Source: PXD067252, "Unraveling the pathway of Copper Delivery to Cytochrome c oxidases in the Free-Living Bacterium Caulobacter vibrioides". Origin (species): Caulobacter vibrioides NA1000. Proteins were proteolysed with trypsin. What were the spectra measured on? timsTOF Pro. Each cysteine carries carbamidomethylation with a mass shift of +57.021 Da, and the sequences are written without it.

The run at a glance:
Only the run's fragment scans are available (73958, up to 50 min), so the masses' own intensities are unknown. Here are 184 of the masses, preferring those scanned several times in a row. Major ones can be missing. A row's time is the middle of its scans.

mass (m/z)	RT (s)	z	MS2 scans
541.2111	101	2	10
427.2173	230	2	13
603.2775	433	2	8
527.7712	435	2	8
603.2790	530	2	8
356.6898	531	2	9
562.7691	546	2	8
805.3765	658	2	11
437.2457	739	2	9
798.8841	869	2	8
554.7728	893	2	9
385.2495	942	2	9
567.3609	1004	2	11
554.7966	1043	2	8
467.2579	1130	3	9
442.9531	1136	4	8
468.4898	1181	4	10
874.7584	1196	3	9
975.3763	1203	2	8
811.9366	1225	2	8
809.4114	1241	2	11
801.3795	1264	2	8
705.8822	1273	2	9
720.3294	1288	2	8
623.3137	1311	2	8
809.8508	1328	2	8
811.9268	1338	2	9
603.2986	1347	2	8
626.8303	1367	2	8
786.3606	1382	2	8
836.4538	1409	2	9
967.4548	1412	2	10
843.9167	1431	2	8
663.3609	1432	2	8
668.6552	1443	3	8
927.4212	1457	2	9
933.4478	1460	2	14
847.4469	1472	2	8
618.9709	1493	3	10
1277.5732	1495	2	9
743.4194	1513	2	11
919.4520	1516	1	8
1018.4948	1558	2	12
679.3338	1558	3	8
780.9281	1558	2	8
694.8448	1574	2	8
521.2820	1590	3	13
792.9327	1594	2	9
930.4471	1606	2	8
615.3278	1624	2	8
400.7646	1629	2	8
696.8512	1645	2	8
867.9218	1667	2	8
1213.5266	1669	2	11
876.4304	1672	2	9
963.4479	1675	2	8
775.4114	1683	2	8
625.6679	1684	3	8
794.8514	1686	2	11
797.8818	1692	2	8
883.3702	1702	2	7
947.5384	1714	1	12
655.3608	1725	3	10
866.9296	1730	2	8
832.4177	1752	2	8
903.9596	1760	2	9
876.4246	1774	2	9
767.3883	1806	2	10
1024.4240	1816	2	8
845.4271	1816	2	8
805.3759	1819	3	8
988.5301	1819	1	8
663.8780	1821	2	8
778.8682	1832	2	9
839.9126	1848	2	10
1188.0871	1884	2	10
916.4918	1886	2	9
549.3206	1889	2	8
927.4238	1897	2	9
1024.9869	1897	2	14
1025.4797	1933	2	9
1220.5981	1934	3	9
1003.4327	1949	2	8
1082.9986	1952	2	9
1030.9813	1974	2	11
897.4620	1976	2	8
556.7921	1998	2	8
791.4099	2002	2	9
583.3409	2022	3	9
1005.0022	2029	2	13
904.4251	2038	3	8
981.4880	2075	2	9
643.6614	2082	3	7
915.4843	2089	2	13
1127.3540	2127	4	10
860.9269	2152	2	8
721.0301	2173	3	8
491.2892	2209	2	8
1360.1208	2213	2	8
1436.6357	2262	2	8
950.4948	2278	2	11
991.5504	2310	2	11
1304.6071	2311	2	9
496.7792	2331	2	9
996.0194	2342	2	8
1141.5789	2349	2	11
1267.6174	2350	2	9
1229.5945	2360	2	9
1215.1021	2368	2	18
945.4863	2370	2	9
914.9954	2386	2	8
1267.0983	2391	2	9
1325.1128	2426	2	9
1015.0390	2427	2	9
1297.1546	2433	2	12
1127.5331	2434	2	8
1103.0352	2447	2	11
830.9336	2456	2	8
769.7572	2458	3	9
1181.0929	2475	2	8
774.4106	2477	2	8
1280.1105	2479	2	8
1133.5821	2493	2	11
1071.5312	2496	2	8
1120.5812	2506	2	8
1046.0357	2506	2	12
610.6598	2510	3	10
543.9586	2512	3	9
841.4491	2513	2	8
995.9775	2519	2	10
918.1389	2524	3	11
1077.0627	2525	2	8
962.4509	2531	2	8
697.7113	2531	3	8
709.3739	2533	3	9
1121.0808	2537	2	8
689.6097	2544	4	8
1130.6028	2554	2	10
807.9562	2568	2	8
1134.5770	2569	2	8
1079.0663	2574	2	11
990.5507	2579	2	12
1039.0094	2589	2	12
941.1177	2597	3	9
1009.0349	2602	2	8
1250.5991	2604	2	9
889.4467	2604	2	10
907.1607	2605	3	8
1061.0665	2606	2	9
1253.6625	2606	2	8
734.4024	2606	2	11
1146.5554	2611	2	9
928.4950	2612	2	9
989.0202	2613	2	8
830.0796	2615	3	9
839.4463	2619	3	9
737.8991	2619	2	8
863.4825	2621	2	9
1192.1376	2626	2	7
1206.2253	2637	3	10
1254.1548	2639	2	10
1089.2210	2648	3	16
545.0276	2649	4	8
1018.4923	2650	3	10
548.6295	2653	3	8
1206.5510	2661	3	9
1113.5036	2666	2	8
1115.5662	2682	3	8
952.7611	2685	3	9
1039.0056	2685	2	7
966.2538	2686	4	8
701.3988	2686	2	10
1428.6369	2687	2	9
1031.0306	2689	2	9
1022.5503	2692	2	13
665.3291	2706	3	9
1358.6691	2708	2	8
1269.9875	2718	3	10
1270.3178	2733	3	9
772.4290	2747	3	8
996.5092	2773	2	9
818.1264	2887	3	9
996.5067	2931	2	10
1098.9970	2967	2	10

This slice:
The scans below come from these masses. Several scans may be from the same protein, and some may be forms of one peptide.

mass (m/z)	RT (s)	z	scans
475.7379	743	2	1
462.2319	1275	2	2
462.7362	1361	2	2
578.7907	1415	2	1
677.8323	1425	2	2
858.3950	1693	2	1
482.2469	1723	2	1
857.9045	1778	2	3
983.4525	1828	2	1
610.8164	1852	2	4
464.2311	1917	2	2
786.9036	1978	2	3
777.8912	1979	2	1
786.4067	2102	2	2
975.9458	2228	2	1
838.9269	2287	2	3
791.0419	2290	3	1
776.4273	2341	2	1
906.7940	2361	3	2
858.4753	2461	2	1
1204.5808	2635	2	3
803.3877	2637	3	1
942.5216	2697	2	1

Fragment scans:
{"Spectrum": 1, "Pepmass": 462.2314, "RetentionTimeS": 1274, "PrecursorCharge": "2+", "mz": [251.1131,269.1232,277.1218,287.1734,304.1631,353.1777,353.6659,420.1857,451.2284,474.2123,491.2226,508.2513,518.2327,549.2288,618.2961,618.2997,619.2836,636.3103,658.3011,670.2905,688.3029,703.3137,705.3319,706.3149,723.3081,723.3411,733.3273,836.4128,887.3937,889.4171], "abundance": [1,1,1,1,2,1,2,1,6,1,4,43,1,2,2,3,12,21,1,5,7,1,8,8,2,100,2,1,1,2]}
Matched peaks: 304.16 (y2 +ER) | 451.23 (y3 +F) | 508.25 (y4 +G) | 636.31 (y5 +Q) | 723.34 (y6 +S) | 491.22 (y4-NH3) | 618.30 (y5-H2O) | 619.28 (y5-NH3) | 705.33 (y6-H2O) | 706.31 (y6-NH3) | 353.67 (y6-NH3^2+) | 420.19 (internal SQGF)
Likeliest peptide: SLSQGFER, probability 99%
From: OAR protein (CCNA_00974, A0A0H3C6X0)

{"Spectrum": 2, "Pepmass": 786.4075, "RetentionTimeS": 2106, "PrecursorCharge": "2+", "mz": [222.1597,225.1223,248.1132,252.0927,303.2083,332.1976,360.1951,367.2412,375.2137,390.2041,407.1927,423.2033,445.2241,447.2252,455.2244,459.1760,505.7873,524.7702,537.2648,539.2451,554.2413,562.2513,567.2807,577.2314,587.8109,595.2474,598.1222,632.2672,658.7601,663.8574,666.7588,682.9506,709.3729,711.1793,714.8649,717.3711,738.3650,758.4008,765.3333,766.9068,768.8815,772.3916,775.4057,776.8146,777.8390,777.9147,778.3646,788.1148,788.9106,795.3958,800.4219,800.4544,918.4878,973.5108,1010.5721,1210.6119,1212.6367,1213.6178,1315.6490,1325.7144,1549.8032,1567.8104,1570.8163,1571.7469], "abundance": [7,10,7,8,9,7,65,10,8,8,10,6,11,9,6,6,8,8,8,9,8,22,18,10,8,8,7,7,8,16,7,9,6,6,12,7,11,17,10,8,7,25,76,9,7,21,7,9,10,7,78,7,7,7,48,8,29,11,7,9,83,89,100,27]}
Matched peaks: 800.42 (y7) | 1010.57 (y9 +PL) | 505.79 (y9^2+) | 1212.64 (y11 +SD) | 1325.71 (y12 +L) | 360.20 (b3 +M(+15.99)VL) | 447.23 (b4 +S) | 562.25 (b5 +D) | 772.39 (b7 +PL) | 332.20 (a3)
Likeliest peptide: M(+15.99)VLSDPLPGETQIR, probability 90%
From: OAR protein (CCNA_00974, A0A0H3C6X0)

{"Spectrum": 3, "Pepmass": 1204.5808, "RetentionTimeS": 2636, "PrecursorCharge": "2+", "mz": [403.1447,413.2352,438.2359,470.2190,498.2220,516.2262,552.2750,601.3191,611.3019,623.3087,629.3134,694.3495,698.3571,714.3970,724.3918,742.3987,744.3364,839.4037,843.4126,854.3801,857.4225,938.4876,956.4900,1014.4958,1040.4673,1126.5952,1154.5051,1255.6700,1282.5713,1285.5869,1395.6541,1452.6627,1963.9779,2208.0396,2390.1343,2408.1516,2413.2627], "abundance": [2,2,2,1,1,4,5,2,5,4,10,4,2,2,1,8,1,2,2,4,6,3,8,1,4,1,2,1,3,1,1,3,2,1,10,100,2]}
Matched peaks: 438.24 (y4) | 552.28 (y5 +N) | 623.31 (y6 +A) | 694.35 (y7 +A) | 854.38 (y8 +C) | 1040.47 (y9 +W) | 1154.51 (y10 +N) | 1282.57 (y11 +Q) | 1395.65 (y12 +I) | 1452.66 (y13 +G) | 1963.98 (y18) | 2208.04 (y20 +ED) | 516.23 (b5) | 629.31 (b6 +L) | 742.40 (b7 +L) | 857.42 (b8 +D) | 956.49 (b9 +V) | 1126.60 (b11 +GI) | 498.22 (b5-H2O) | 611.30 (b6-H2O) | 724.39 (b7-H2O) | 839.40 (b8-H2O) | 938.49 (b9-H2O) | 601.32 (a6) | 714.40 (a7) | 2408.15 (precursor) | 403.14 (internal SEDA) | 413.24 (internal DALL)
Likeliest peptide: ISEDALLDVGIQNWCAANGYAK, probability 99%
From: OAR protein (CCNA_00974, A0A0H3C6X0)

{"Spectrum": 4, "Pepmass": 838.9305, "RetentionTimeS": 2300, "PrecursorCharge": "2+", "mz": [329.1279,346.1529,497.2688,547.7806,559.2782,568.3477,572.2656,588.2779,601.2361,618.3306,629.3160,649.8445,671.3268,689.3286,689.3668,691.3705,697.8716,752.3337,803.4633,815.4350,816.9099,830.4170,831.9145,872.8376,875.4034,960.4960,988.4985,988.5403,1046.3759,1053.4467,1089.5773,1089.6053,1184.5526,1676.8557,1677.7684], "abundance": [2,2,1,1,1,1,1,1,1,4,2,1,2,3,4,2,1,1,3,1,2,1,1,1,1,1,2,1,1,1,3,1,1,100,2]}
Matched peaks: 618.33 (y6) | 689.37 (y7 +A) | 988.54 (y9 +WI) | 1089.58 (y10 +T) | 346.15 (b3 +KGC) | 588.28 (b5 +LE) | 689.33 (b6 +T) | 875.40 (b7 +W) | 988.50 (b8 +I) | 329.13 (b3-NH3) | 671.33 (b6-H2O) | 960.50 (a8) | 830.42 (precursor-NH3^2+) | 1676.86 (precursor)
Likeliest peptide: KGCLETWIAGPAFAR, probability 90%
From: Glucokinase (CCNA_02549, A0A0H3CAT2)

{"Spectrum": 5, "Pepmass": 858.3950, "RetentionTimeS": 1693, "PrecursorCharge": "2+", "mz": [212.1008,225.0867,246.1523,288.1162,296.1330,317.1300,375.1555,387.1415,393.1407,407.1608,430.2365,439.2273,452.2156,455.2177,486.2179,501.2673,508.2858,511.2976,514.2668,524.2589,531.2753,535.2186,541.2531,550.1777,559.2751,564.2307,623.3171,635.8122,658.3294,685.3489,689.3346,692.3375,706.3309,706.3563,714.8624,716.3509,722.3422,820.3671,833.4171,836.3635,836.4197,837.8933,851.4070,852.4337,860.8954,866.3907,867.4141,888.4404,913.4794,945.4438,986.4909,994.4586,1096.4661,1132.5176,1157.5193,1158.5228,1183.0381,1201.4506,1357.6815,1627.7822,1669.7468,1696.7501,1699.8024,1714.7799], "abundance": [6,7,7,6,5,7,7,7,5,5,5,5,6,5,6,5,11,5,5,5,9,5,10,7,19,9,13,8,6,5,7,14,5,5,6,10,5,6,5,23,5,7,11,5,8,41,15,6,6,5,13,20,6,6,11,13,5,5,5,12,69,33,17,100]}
Matched peaks: 246.15 (y2 +AR) | 508.29 (y4 +YV) | 623.32 (y5 +N(+0.98)) | 866.39 (y8 +GGE) | 994.46 (y9 +Q) | 1157.52 (y10 +Y) | 635.81 (y11^2+ +L) | 559.28 (b6) | 722.34 (b7 +Y) | 212.10 (b3-H2O) | 541.25 (b6-H2O) | 531.28 (a6) | 1158.52 (y10 isotope)
Likeliest peptide: ASAESLYQGGEN(+0.98)YVAR, probability 85%
From: OAR protein (CCNA_00974, A0A0H3C6X0)

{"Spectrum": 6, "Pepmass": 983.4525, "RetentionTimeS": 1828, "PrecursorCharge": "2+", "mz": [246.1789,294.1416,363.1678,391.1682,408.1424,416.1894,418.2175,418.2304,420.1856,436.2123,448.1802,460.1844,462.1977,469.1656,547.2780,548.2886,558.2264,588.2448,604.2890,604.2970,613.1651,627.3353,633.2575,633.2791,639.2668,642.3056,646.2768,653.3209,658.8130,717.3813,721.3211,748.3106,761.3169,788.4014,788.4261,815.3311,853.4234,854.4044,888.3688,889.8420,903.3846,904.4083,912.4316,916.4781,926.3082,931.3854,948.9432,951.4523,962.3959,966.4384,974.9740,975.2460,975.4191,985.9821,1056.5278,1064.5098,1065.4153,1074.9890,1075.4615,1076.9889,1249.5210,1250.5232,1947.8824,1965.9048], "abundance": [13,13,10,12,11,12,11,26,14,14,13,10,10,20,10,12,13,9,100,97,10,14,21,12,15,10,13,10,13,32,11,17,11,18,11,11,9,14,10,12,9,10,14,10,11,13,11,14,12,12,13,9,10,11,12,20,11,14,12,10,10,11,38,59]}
Matched peaks: 246.18 (y2 +VK) | 418.23 (y4 +GD) | 547.28 (y5 +E) | 604.30 (y6 +G) | 717.38 (y7 +I) | 788.43 (y8 +A) | 916.48 (y9 +Q) | 391.17 (b4) | 462.20 (b5 +A) | 633.26 (b7 +NG) | 761.32 (b8 +Q) | 903.38 (b10 +AA) | 1249.52 (b13 +M(+15.99)QA) | 658.81 (y13-NH3^2+) | 558.23 (b6-H2O) | 815.33 (b9-NH3) | 363.17 (a4) | 951.45 (precursor-CH4SO^2+) | 1965.90 (precursor) | 1250.52 (b13 isotope)
Likeliest peptide: DAGFANGQAAM(+15.99)QAIGEGDVK, probability 99%
From: Glucokinase (CCNA_02549, A0A0H3CAT2)

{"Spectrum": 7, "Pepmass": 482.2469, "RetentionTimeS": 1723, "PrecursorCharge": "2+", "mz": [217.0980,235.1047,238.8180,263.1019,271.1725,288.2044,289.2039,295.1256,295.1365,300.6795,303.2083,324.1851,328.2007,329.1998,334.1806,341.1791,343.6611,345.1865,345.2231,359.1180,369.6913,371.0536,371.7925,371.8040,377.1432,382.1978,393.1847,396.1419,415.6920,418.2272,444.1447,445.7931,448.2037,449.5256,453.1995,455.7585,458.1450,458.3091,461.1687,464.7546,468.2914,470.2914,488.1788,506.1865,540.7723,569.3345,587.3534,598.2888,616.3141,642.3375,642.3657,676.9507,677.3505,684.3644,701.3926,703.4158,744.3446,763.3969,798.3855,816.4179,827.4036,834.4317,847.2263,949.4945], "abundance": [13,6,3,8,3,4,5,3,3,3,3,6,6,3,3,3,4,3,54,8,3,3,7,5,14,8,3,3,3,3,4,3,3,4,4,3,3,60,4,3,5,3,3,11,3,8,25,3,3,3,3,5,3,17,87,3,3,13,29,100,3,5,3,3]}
Matched peaks: 288.20 (y2 +LR) | 345.22 (y3 +G) | 458.31 (y4 +I) | 587.35 (y5 +E) | 701.39 (y6 +N) | 816.42 (y7 +D) | 263.10 (b2 +FD) | 377.14 (b3 +N) | 506.19 (b4 +E) | 271.17 (y2-NH3) | 328.20 (y3-NH3) | 569.33 (y5-H2O) | 684.36 (y6-NH3) | 488.18 (b4-H2O) | 235.10 (a2) | 359.12 (internal DNE)
Likeliest peptide: FDNEIGLR, probability 99%
From: OAR protein (CCNA_00974, A0A0H3C6X0)

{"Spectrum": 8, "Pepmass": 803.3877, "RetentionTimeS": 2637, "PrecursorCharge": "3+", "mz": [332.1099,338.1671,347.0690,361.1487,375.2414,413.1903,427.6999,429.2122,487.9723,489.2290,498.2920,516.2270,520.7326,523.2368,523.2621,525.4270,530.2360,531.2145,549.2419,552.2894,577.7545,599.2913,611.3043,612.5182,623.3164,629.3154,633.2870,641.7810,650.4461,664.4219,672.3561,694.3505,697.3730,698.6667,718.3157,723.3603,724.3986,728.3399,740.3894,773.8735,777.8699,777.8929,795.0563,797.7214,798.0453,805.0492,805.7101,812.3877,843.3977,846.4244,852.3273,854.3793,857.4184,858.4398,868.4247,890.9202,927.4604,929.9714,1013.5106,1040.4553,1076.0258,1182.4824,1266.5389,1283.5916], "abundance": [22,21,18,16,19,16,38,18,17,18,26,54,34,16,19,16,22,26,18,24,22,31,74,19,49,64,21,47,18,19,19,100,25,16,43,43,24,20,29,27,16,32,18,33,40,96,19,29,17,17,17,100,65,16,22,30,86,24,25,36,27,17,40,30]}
The same neutral mass as scan 3, at another charge and at about the same time. Shared peaks include scan 3's b5, b6, b8, y6, y7, y8 and y9.
Matched peaks: 623.32 (y6) | 694.35 (y7 +A) | 854.38 (y8 +C) | 427.70 (y8^2+) | 1040.46 (y9 +W) | 520.73 (y9^2+) | 577.75 (y10^2+ +N) | 641.78 (y11^2+ +Q) | 516.23 (b5) | 629.32 (b6 +L) | 857.42 (b8 +LD) | 1013.51 (b10 +VG) | 718.32 (y13-NH3^2+) | 611.30 (b6-H2O) | 797.72 (precursor-NH3^3+) | 332.11 (internal SED)
Likeliest peptide: ISEDALLDVGIQNWCAANGYAK, probability 90%
From: OAR protein (CCNA_00974, A0A0H3C6X0)

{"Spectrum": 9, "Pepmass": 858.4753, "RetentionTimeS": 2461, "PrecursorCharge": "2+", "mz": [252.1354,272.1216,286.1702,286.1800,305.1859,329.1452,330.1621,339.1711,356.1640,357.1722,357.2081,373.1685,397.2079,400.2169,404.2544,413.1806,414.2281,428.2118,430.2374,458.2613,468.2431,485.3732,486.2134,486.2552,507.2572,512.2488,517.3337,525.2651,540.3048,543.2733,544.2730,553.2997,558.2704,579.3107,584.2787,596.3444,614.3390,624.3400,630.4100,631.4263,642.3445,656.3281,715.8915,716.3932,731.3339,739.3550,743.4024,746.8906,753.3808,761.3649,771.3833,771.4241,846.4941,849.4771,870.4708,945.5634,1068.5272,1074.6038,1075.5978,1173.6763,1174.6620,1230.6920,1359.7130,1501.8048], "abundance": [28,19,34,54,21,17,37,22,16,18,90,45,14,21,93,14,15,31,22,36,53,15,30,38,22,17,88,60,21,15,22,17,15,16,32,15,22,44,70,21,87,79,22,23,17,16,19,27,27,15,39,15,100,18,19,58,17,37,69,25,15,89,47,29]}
Matched peaks: 305.19 (y3 +TGK) | 404.25 (y4 +V) | 517.33 (y5 +I) | 630.41 (y6 +I) | 846.49 (y8 +SE) | 945.56 (y9 +V) | 1074.60 (y10 +E) | 1173.68 (y11 +V) | 1230.69 (y12 +G) | 1359.71 (y13 +E) | 715.89 (y14^2+ +A) | 1501.80 (y15 +A) | 286.18 (b3 +TIA) | 357.21 (b4 +A) | 486.26 (b5 +E) | 543.27 (b6 +G) | 642.34 (b7 +V) | 771.38 (b8 +E) | 870.47 (b9 +V) | 468.24 (b5-H2O) | 525.27 (b6-H2O) | 624.34 (b7-H2O) | 753.38 (b8-H2O) | 1068.53 (b11-H2O) | 458.26 (a5) | 849.48 (precursor-H2O^2+) | 272.12 (internal AAE) | 329.15 (internal AAEG) | 716.39 (y14^2+ isotope)
Likeliest peptide: TIAAEGVEVSEIIVTGK, probability 99%
From: OAR protein (CCNA_00974, A0A0H3C6X0)

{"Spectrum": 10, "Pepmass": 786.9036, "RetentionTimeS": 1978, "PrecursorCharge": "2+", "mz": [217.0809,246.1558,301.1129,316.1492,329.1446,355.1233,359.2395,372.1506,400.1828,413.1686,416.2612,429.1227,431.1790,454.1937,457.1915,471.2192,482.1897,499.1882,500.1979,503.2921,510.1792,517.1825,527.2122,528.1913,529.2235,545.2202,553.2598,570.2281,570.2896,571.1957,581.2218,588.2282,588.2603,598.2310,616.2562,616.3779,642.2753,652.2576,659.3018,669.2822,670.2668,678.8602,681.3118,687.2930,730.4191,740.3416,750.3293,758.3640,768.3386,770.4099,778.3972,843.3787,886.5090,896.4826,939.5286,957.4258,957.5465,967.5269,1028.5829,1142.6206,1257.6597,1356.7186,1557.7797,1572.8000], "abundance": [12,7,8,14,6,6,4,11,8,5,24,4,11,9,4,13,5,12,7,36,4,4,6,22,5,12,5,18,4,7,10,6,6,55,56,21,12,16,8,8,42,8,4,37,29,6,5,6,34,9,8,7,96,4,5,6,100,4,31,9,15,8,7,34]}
Matched peaks: 246.16 (y2 +AR) | 359.24 (y3 +I) | 416.26 (y4 +G) | 503.29 (y5 +S) | 616.38 (y6 +L) | 730.42 (y7 +N) | 886.51 (y9 +VG) | 957.55 (y10 +A) | 1028.58 (y11 +A) | 1142.62 (y12 +N) | 1257.66 (y13 +D) | 1356.72 (y14 +V) | 678.86 (y14^2+) | 217.08 (b2 +SE) | 316.15 (b3 +V) | 431.18 (b4 +D) | 545.22 (b5 +N) | 616.26 (b6 +A) | 687.29 (b7 +A) | 843.38 (b9 +VG) | 957.43 (b10 +N) | 770.41 (y8-NH3) | 939.53 (y10-H2O) | 413.17 (b4-H2O) | 527.21 (b5-H2O) | 528.19 (b5-NH3) | 669.28 (b7-H2O) | 670.27 (b7-NH3) | 588.26 (a6) | 659.30 (a7) | 1572.80 (precursor) | 301.11 (internal DNA) | 329.14 (internal VDN) | 372.15 (internal DNAA) | 400.18 (internal VDNA)
Likeliest peptide: SEVDNAAVGNLSGIAR, probability 99%
From: OAR protein (CCNA_00974, A0A0H3C6X0)

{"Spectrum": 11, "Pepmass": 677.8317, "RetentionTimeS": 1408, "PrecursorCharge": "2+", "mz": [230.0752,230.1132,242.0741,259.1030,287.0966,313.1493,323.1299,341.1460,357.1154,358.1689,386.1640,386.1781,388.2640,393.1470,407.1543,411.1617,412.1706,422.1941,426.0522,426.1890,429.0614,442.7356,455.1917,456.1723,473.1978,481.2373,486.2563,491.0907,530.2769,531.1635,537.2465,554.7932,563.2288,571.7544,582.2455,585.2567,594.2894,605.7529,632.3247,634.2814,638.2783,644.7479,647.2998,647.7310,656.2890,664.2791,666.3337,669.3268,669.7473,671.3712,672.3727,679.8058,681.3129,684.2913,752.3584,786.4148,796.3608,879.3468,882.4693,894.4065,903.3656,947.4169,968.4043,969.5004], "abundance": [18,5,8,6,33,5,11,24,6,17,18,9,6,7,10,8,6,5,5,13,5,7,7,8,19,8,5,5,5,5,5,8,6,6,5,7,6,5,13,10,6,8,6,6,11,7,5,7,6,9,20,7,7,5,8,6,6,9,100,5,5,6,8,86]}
Matched peaks: 671.37 (y7) | 882.47 (y9 +PN) | 969.50 (y10 +S) | 230.08 (b2 +NN(+0.98)) | 287.10 (b3 +G) | 386.16 (b4 +V) | 473.20 (b5 +S) | 684.29 (b7 +PN) | 554.79 (y12-NH3^2+) | 455.19 (b5-H2O) | 456.17 (b5-NH3) | 879.35 (b9-NH3) | 259.10 (a3) | 358.17 (a4) | 669.33 (precursor-NH3^2+) | 594.29 (internal PNPDAV)
Likeliest peptide: NN(+0.98)GVSPNPDAVAAK, probability 70%
From: OAR protein (CCNA_00974, A0A0H3C6X0), if the peptide is right

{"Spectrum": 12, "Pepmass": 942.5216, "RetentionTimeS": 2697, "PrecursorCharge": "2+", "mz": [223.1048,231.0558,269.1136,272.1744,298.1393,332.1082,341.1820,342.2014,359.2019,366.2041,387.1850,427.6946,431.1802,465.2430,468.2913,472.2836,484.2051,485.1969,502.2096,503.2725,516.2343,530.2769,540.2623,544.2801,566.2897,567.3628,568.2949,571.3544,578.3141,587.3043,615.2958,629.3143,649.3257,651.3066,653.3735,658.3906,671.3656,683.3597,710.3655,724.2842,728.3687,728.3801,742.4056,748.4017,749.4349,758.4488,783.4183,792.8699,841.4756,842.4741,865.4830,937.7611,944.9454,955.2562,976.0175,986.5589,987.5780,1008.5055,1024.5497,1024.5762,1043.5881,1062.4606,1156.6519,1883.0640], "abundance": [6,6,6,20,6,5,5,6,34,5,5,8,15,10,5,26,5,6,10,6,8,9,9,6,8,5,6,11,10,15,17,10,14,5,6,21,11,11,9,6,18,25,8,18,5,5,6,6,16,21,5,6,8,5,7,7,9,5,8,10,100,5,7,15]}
Matched peaks: 272.17 (y2 +PR) | 359.20 (y3 +S) | 472.28 (y4 +I) | 571.35 (y5 +V) | 658.39 (y6 +S) | 986.56 (y9 +TNL) | 1043.59 (y10 +G) | 1156.65 (y11 +L) | 749.43 (y14^2+ +DLL) | 387.19 (b4) | 502.21 (b5 +D) | 615.30 (b6 +L) | 728.38 (b7 +L) | 841.48 (b8 +L) | 484.21 (b5-H2O) | 710.37 (b7-H2O) | 587.30 (a6) | 332.11 (internal TDD) | 342.20 (internal DLL)
Likeliest peptide: AVTDDLLLGTNLSVISPR, probability 99%
From: OAR protein (CCNA_00974, A0A0H3C6X0)

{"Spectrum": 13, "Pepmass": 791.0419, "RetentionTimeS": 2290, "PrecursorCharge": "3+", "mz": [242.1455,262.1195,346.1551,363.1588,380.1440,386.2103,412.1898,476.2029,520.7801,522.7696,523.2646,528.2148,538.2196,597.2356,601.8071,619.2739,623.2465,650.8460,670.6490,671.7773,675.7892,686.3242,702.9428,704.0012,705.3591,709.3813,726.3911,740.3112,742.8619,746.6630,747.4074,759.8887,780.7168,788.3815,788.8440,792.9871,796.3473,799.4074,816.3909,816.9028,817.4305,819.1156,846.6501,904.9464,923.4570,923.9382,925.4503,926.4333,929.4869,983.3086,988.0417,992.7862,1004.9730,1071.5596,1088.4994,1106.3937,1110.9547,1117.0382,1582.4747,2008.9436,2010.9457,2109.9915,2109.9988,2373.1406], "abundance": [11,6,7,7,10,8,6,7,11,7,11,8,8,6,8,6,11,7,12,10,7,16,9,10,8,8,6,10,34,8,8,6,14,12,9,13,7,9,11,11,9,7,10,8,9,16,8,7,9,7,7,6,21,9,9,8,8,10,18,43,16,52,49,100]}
Matched peaks: 523.26 (y5) | 686.32 (y6 +Y) | 799.41 (y7 +L) | 742.86 (y13^2+) | 816.39 (y14^2+ +F) | 923.46 (y16^2+ +DV) | 2008.94 (y17 +Y) | 1004.97 (y17^2+) | 2110.00 (y18 +T) | 704.00 (y18^3+) | 262.12 (b3 +GGF) | 740.31 (b7) | 705.36 (y12-H2O^2+) | 623.25 (b6-H2O) | 380.14 (internal TYD)
Likeliest peptide: GGFTYDVFGDRNDKLYGSFGR, probability 90%
From: OAR protein (CCNA_00974, A0A0H3C6X0)

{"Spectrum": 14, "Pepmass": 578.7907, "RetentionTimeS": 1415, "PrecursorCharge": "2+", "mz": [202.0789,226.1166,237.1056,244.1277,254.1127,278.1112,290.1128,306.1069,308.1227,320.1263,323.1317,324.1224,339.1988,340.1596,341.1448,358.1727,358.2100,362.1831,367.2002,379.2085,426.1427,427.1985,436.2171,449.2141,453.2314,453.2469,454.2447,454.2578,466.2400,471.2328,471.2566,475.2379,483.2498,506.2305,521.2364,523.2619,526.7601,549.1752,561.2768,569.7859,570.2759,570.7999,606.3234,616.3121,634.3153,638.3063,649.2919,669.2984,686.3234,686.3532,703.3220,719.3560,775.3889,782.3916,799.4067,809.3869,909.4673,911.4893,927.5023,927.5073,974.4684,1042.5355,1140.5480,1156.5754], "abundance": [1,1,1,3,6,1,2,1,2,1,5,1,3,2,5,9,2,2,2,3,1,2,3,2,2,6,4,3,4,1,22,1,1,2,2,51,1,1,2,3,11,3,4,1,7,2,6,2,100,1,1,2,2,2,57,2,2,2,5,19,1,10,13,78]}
Compared with scan 13, this peptide measures about 1214.54 Da lighter. Shared peaks include scan 13's y5, y6 and y7.
Matched peaks: 379.21 (y3 +FGR) | 466.24 (y4 +S) | 523.26 (y5 +G) | 686.32 (y6 +Y) | 799.41 (y7 +L) | 927.50 (y8 +K) | 1042.54 (y9 +D) | 358.17 (b3 +NDK) | 471.26 (b4 +L) | 634.32 (b5 +Y) | 362.18 (y3-NH3) | 449.21 (y4-NH3) | 506.23 (y5-NH3) | 669.30 (y6-NH3) | 782.39 (y7-NH3) | 340.16 (b3-H2O) | 341.14 (b3-NH3) | 453.25 (b4-H2O) | 616.31 (b5-H2O) | 202.08 (a2) | 606.32 (a5) | 569.79 (precursor-H2O^2+) | 570.28 (precursor-NH3^2+) | 1156.58 (precursor) | 244.13 (internal DK) | 290.11 (internal YGS-H2O) | 308.12 (internal YGS)
Likeliest peptide: NDKLYGSFGR, probability 99%
From: OAR protein (CCNA_00974, A0A0H3C6X0)

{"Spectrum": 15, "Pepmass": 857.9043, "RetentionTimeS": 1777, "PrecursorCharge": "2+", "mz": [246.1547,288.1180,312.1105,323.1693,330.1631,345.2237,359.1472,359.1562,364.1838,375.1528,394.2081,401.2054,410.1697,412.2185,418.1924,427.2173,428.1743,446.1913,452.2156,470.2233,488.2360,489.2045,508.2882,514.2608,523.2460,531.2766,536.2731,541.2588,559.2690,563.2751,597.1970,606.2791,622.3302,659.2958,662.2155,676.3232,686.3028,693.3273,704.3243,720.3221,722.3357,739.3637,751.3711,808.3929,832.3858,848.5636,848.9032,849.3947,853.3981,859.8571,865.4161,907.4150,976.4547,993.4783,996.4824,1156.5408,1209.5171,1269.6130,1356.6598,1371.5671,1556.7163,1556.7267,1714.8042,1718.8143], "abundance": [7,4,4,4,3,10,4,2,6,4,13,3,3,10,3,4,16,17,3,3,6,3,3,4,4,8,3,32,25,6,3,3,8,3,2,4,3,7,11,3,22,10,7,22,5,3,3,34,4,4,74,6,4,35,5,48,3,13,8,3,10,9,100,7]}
Relative to scan 5, this peptide measures about 0.98 Da lighter. Recurring here: scan 5's b6, b7, y2 and y4. Moved by the same mass: scan 5's y5 to 622.33, y8 to 865.42, y9 to 993.48, y10 to 1156.54.
Matched peaks: 246.15 (y2 +AR) | 345.22 (y3 +V) | 508.29 (y4 +Y) | 622.33 (y5 +N) | 751.37 (y6 +E) | 808.39 (y7 +G) | 865.42 (y8 +G) | 993.48 (y9 +Q) | 1156.54 (y10 +Y) | 1269.61 (y11 +L) | 1356.66 (y12 +S) | 1556.73 (y14 +AE) | 359.16 (b4) | 446.19 (b5 +S) | 559.27 (b6 +L) | 722.34 (b7 +Y) | 907.42 (b9 +QG) | 976.45 (y9-NH3) | 488.24 (y9-H2O^2+) | 428.17 (b5-H2O) | 541.26 (b6-H2O) | 704.32 (b7-H2O) | 832.39 (b8-H2O) | 418.19 (a5) | 531.28 (a6) | 848.90 (precursor-H2O^2+) | 849.39 (precursor-NH3^2+) | 1714.80 (precursor) | 288.12 (internal SAE) | 330.16 (internal ESL) | 364.18 (internal SLY) | 375.15 (internal SAES) | 401.21 (internal AESL)
Likeliest peptide: ASAESLYQGGENYVAR, probability 99%
From: OAR protein (CCNA_00974, A0A0H3C6X0)

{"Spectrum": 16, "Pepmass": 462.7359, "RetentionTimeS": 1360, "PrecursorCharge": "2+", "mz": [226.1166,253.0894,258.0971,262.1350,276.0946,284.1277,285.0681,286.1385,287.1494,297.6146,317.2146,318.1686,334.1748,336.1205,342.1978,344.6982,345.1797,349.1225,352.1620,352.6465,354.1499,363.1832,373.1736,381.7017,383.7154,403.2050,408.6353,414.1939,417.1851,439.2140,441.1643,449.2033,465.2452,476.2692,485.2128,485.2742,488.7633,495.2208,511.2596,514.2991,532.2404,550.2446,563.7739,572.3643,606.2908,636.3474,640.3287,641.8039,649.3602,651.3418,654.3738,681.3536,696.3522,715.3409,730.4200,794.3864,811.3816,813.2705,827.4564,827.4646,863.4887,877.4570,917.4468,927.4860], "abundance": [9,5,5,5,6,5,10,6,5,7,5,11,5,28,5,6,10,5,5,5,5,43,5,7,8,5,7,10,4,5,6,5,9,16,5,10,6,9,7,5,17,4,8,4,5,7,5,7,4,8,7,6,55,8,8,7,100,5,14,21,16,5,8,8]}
Matched peaks: 262.14 (y2 +DK) | 363.18 (y3 +T) | 476.27 (y4 +I) | 696.35 (y6 +GY) | 811.38 (y7 +D) | 286.14 (b3 +LDG) | 449.20 (b4 +Y) | 345.18 (y3-H2O) | 334.17 (internal GYI)
Likeliest peptide: LDGYITDK, probability 99%
From: OAR protein (CCNA_00974, A0A0H3C6X0)

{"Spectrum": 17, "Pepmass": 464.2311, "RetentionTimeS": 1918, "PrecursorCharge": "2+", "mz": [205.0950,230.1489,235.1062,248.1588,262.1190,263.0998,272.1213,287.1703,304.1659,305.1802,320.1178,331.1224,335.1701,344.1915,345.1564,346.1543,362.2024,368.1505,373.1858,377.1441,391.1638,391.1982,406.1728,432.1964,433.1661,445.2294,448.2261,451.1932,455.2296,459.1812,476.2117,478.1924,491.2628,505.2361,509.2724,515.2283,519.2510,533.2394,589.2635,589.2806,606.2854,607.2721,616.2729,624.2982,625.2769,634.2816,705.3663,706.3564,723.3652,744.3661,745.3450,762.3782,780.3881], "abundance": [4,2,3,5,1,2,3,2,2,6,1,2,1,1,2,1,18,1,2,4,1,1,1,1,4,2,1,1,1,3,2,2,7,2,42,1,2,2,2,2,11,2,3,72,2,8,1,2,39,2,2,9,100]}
Matched peaks: 248.16 (y2 +TK) | 305.18 (y3 +G) | 362.20 (y4 +G) | 509.27 (y5 +F) | 624.30 (y6 +D) | 723.37 (y7 +V) | 780.39 (y8 +G) | 205.10 (b2 +FG) | 304.17 (b3 +V) | 230.15 (y2-H2O) | 287.17 (y3-H2O) | 344.19 (y4-H2O) | 491.26 (y5-H2O) | 606.29 (y6-H2O) | 607.27 (y6-NH3) | 705.37 (y7-H2O) | 762.38 (y8-H2O) | 455.23 (precursor-H2O^2+) | 235.11 (internal DF-CO) | 262.12 (internal FGG) | 263.10 (internal DF) | 272.12 (internal GVD) | 377.14 (internal DFGG)
Likeliest peptide: FGVDFGGTK, probability 99%
From: Glucokinase (CCNA_02549, A0A0H3CAT2)

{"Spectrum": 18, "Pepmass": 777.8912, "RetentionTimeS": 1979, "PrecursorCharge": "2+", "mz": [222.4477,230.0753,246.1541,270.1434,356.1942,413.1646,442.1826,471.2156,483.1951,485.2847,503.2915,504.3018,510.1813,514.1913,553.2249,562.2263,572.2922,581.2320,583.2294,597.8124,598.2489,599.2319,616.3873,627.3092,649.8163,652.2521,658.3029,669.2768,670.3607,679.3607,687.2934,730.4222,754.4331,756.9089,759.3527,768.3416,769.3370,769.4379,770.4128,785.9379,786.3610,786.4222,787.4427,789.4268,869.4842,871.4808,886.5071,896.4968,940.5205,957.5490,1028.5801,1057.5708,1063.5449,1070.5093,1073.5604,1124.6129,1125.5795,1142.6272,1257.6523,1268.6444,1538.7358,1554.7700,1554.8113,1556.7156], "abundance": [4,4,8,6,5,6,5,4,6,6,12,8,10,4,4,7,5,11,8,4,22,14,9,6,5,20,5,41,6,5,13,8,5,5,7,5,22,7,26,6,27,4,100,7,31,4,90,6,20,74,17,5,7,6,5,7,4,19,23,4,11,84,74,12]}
Relative to scan 10, this peptide measures about 18.02 Da lighter. The peaks in common include scan 10's y5, y6, y7, y9, y10, y11, y12 and y13. Shifted by that mass: scan 10's b4 to 413.16, b7 to 669.28.
Matched peaks: 246.15 (y2 +AR) | 503.29 (y5 +SGI) | 616.39 (y6 +L) | 730.42 (y7 +N) | 787.44 (y8 +G) | 886.51 (y9 +V) | 957.55 (y10 +A) | 1028.58 (y11 +A) | 1142.63 (y12 +N) | 1257.65 (y13 +D) | 413.16 (b4) | 598.25 (b6 +NA) | 669.28 (b7 +A) | 768.34 (b8 +V) | 485.28 (y5-H2O) | 769.44 (y8-H2O) | 770.41 (y8-NH3) | 869.48 (y9-NH3) | 940.52 (y10-NH3) | 1124.61 (y12-H2O) | 1125.58 (y12-NH3) | 670.36 (y14-NH3^2+) | 510.18 (b5-NH3) | 652.25 (b7-NH3) | 270.14 (a3) | 230.08 (internal DN) | 356.19 (internal NAAV)
Likeliest peptide: S(-18.01)EVDNAAVGNLSGIAR, probability 55%; else SE(-18.01)VDNAAVGNLSGIAR, probability 30%
The peaks do not settle the modification site.
From: OAR protein (CCNA_00974, A0A0H3C6X0)

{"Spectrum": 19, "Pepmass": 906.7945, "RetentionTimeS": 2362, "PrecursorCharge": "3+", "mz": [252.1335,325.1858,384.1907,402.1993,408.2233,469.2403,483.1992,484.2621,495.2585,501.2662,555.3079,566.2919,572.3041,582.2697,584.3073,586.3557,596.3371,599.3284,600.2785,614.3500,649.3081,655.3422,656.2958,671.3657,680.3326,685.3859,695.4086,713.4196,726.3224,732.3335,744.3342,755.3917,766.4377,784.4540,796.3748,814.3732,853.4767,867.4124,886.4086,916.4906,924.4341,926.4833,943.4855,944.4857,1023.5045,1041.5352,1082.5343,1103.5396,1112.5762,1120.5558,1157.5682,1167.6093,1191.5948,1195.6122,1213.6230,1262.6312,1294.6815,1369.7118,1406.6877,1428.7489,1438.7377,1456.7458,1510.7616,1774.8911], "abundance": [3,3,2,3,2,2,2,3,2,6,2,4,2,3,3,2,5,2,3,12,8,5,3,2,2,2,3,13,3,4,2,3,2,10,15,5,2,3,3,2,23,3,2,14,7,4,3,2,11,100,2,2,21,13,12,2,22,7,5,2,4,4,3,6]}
Matched peaks: 649.31 (y5) | 796.37 (y6 +F) | 867.41 (y7 +A) | 924.43 (y8 +G) | 1023.50 (y9 +V) | 1120.56 (y10 +P) | 1191.59 (y11 +A) | 1262.63 (y12 +A) | 1406.69 (y14 +GS) | 1774.89 (y18) | 501.27 (b6) | 614.35 (b7 +L) | 713.42 (b8 +V) | 784.45 (b9 +A) | 944.49 (b10 +C) | 1041.54 (b11 +P) | 1112.58 (b12 +A) | 1213.62 (b13 +T) | 1369.71 (b15 +VG) | 1456.75 (b16 +S) | 596.34 (b7-H2O) | 695.41 (b8-H2O) | 766.44 (b9-H2O) | 926.48 (b10-H2O) | 1195.61 (b13-H2O) | 1294.68 (b14-H2O) | 1438.74 (b16-H2O) | 586.36 (a7) | 916.49 (a10) | 1428.75 (a16) | 325.19 (internal APVG)
Likeliest peptide: LVSGGSLVACPATVGSAAPVGAFSCQVR, probability 99%
From: OAR protein (CCNA_00974, A0A0H3C6X0)

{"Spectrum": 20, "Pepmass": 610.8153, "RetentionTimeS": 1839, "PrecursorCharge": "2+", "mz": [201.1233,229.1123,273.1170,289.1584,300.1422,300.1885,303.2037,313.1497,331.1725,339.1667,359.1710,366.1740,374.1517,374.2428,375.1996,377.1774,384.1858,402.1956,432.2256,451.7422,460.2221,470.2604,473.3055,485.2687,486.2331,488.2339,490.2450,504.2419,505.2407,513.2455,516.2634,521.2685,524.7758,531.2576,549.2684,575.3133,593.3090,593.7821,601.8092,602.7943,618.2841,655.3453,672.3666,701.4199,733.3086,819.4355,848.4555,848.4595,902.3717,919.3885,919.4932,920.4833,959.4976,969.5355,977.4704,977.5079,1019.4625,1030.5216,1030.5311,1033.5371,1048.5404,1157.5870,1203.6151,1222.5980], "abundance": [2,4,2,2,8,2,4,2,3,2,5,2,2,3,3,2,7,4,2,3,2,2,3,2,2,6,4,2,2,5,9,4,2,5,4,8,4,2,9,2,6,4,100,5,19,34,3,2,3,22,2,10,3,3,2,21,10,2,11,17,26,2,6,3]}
Matched peaks: 375.20 (y3 +AER) | 575.31 (y5 +SI) | 672.37 (y6 +P) | 819.44 (y7 +F) | 920.48 (y8 +T) | 977.51 (y9 +G) | 1048.54 (y10 +A) | 524.78 (y10^2+) | 402.20 (b5) | 549.27 (b6 +F) | 655.35 (y6-NH3) | 451.74 (y8-H2O^2+) | 959.50 (y9-H2O) | 1030.53 (y10-H2O) | 516.26 (y10-NH3^2+) | 384.19 (b5-H2O) | 531.26 (b6-H2O) | 521.27 (a6) | 601.81 (precursor-H2O^2+) | 201.12 (internal SI)
Likeliest peptide: TAAGTFPSIAER, probability 99%
From: OAR protein (CCNA_00974, A0A0H3C6X0)

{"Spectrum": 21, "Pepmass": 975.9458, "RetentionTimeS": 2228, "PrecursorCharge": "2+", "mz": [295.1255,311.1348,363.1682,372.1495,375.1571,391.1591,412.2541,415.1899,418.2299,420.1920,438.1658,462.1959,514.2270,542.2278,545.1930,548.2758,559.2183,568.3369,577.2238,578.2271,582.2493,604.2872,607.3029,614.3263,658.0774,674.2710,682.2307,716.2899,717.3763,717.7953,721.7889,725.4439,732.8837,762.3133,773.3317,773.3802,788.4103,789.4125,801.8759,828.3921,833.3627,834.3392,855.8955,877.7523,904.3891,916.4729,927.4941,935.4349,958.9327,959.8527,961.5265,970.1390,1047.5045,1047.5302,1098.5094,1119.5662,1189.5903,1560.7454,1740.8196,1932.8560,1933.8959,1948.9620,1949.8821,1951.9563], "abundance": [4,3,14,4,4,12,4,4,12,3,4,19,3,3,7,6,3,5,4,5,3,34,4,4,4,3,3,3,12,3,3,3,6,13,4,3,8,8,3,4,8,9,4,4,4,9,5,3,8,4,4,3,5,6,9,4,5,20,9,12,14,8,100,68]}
Against scan 6, this peptide measures about 15.01 Da lighter. Shared peaks include that scan's b4, b5, y4, y6, y7, y8 and y9.
Matched peaks: 418.23 (y4) | 604.29 (y6 +GE) | 717.38 (y7 +I) | 788.41 (y8 +A) | 916.47 (y9 +Q) | 1047.50 (y10 +M) | 1189.59 (y12 +AA) | 1560.75 (y16) | 391.16 (b4) | 462.20 (b5 +A) | 577.22 (b6 +N(+0.98)) | 762.31 (b8 +GQ) | 904.39 (b10 +AA) | 559.22 (b6-H2O) | 363.17 (a4) | 372.15 (internal AN(+0.98)GQ) | 789.41 (y8 isotope)
Likeliest peptide: DAGFAN(+0.98)GQAAMQAIGEGDVK, probability 98%
From: Glucokinase (CCNA_02549, A0A0H3CAT2)

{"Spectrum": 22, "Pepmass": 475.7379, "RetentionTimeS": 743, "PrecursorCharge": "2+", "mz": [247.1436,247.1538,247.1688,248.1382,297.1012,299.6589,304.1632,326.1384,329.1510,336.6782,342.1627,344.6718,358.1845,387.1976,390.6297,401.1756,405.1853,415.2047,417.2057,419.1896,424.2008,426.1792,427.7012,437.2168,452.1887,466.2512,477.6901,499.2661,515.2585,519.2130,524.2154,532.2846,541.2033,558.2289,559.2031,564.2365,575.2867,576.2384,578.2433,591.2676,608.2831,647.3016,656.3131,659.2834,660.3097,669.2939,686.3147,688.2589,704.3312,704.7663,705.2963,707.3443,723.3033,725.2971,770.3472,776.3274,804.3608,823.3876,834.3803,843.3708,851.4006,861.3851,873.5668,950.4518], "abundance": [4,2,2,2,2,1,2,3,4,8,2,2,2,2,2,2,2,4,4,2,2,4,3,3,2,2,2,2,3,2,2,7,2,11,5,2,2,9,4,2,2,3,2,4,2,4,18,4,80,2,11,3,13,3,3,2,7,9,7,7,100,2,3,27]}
Matched peaks: 532.28 (y4) | 647.30 (y5 +D) | 704.33 (y6 +G) | 851.40 (y7 +F) | 247.14 (b2 +VF) | 304.16 (b3 +G) | 419.19 (b4 +D) | 575.29 (b5 +R) | 804.36 (b7 +ND) | 515.26 (y4-NH3) | 686.31 (y6-H2O) | 834.38 (y7-NH3) | 417.21 (y7-H2O^2+) | 401.18 (b4-H2O)
Likeliest peptide: VFGDRNDK, probability 99%
From: OAR protein (CCNA_00974, A0A0H3C6X0)

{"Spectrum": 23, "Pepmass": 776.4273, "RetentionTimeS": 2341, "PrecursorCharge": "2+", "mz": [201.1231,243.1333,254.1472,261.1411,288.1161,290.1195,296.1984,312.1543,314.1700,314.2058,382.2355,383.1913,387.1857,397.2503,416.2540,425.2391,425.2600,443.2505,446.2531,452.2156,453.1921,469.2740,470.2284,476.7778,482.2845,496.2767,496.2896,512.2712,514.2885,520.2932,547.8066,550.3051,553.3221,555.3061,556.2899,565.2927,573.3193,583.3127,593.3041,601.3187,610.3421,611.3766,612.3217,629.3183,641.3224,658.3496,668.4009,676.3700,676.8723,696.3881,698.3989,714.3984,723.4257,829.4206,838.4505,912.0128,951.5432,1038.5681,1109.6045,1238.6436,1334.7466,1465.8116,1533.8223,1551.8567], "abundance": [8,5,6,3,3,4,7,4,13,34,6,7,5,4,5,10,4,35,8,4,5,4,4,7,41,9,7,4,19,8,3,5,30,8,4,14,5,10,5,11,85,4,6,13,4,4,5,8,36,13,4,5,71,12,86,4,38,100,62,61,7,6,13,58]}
Matched peaks: 425.26 (y3 +HLR) | 482.28 (y4 +G) | 553.32 (y5 +A) | 610.34 (y6 +G) | 723.43 (y7 +L) | 838.45 (y8 +D) | 951.54 (y9 +L) | 1038.57 (y10 +S) | 1109.60 (y11 +A) | 555.31 (y11^2+) | 1238.64 (y12 +E) | 676.37 (y13^2+ +L) | 201.12 (b2 +SL) | 314.21 (b3 +L) | 443.25 (b4 +E) | 514.29 (b5 +A) | 601.32 (b6 +S) | 714.40 (b7 +L) | 829.42 (b8 +D) | 296.20 (b3-H2O) | 425.24 (b4-H2O) | 496.28 (b5-H2O) | 583.31 (b6-H2O) | 696.39 (b7-H2O) | 1551.86 (precursor) | 243.13 (internal LE) | 288.12 (internal EAS) | 314.17 (internal LEA) | 387.19 (internal ASLD)
Likeliest peptide: SLLEASLDLGAGHLR, probability 99%
From: ABC-type spermidine/putrescine transport system, permease component II (CCNA_03238, A0A0H3CB62)

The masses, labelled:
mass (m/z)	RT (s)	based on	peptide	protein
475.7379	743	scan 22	VFGDRNDK	OAR protein (A0A0H3C6X0)
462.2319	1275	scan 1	SLSQGFER	OAR protein (A0A0H3C6X0)
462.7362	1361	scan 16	LDGYITDK	OAR protein (A0A0H3C6X0)
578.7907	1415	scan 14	NDKLYGSFGR	OAR protein (A0A0H3C6X0)
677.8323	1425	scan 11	NN(+0.98)GVSPNPDAVAAK (uncertain)	OAR protein (A0A0H3C6X0), if the peptide is right
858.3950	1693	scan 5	ASAESLYQGGEN(+0.98)YVAR	OAR protein (A0A0H3C6X0)
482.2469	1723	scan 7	FDNEIGLR	OAR protein (A0A0H3C6X0)
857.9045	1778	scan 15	ASAESLYQGGENYVAR	OAR protein (A0A0H3C6X0)
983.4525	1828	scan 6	DAGFANGQAAM(+15.99)QAIGEGDVK	Glucokinase (A0A0H3CAT2)
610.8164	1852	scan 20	TAAGTFPSIAER	OAR protein (A0A0H3C6X0)
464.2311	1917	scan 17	FGVDFGGTK	Glucokinase (A0A0H3CAT2)
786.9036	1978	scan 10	SEVDNAAVGNLSGIAR	OAR protein (A0A0H3C6X0)
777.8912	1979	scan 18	S(-18.01)EVDNAAVGNLSGIAR (site uncertain)	OAR protein (A0A0H3C6X0)
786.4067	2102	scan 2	M(+15.99)VLSDPLPGETQIR	OAR protein (A0A0H3C6X0)
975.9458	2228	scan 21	DAGFAN(+0.98)GQAAMQAIGEGDVK	Glucokinase (A0A0H3CAT2)
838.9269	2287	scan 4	KGCLETWIAGPAFAR	Glucokinase (A0A0H3CAT2)
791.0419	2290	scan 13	GGFTYDVFGDRNDKLYGSFGR	OAR protein (A0A0H3C6X0)
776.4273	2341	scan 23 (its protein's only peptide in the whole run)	SLLEASLDLGAGHLR	ABC-type spermidine/putrescine transport system, permease component II (A0A0H3CB62) (rests on one peptide)
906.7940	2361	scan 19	LVSGGSLVACPATVGSAAPVGAFSCQVR	OAR protein (A0A0H3C6X0)
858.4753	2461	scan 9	TIAAEGVEVSEIIVTGK	OAR protein (A0A0H3C6X0)
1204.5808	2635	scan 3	ISEDALLDVGIQNWCAANGYAK	OAR protein (A0A0H3C6X0)
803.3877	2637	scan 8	ISEDALLDVGIQNWCAANGYAK	OAR protein (A0A0H3C6X0)
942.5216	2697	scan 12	AVTDDLLLGTNLSVISPR	OAR protein (A0A0H3C6X0)

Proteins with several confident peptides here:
- Scans 1, 2, 3, 5, 7, 8, 9, 10, 12, 13, 14, 15, 16, 18, 19, 20 and 22: 14 peptides of OAR protein (CCNA_00974, A0A0H3C6X0). These scans cover residues 72-79, 129-145, 356-363, 396-411, 429-444, 461-472, 590-618, 668-695, 745-766, 795-808 and 903-920 of its 1055 residues. Scan 11 may belong here too.
- Scans 4, 6, 17 and 21: 3 peptides of Glucokinase (CCNA_02549, A0A0H3CAT2). These scans cover residues 4-12 and 179-213 of its 296 residues.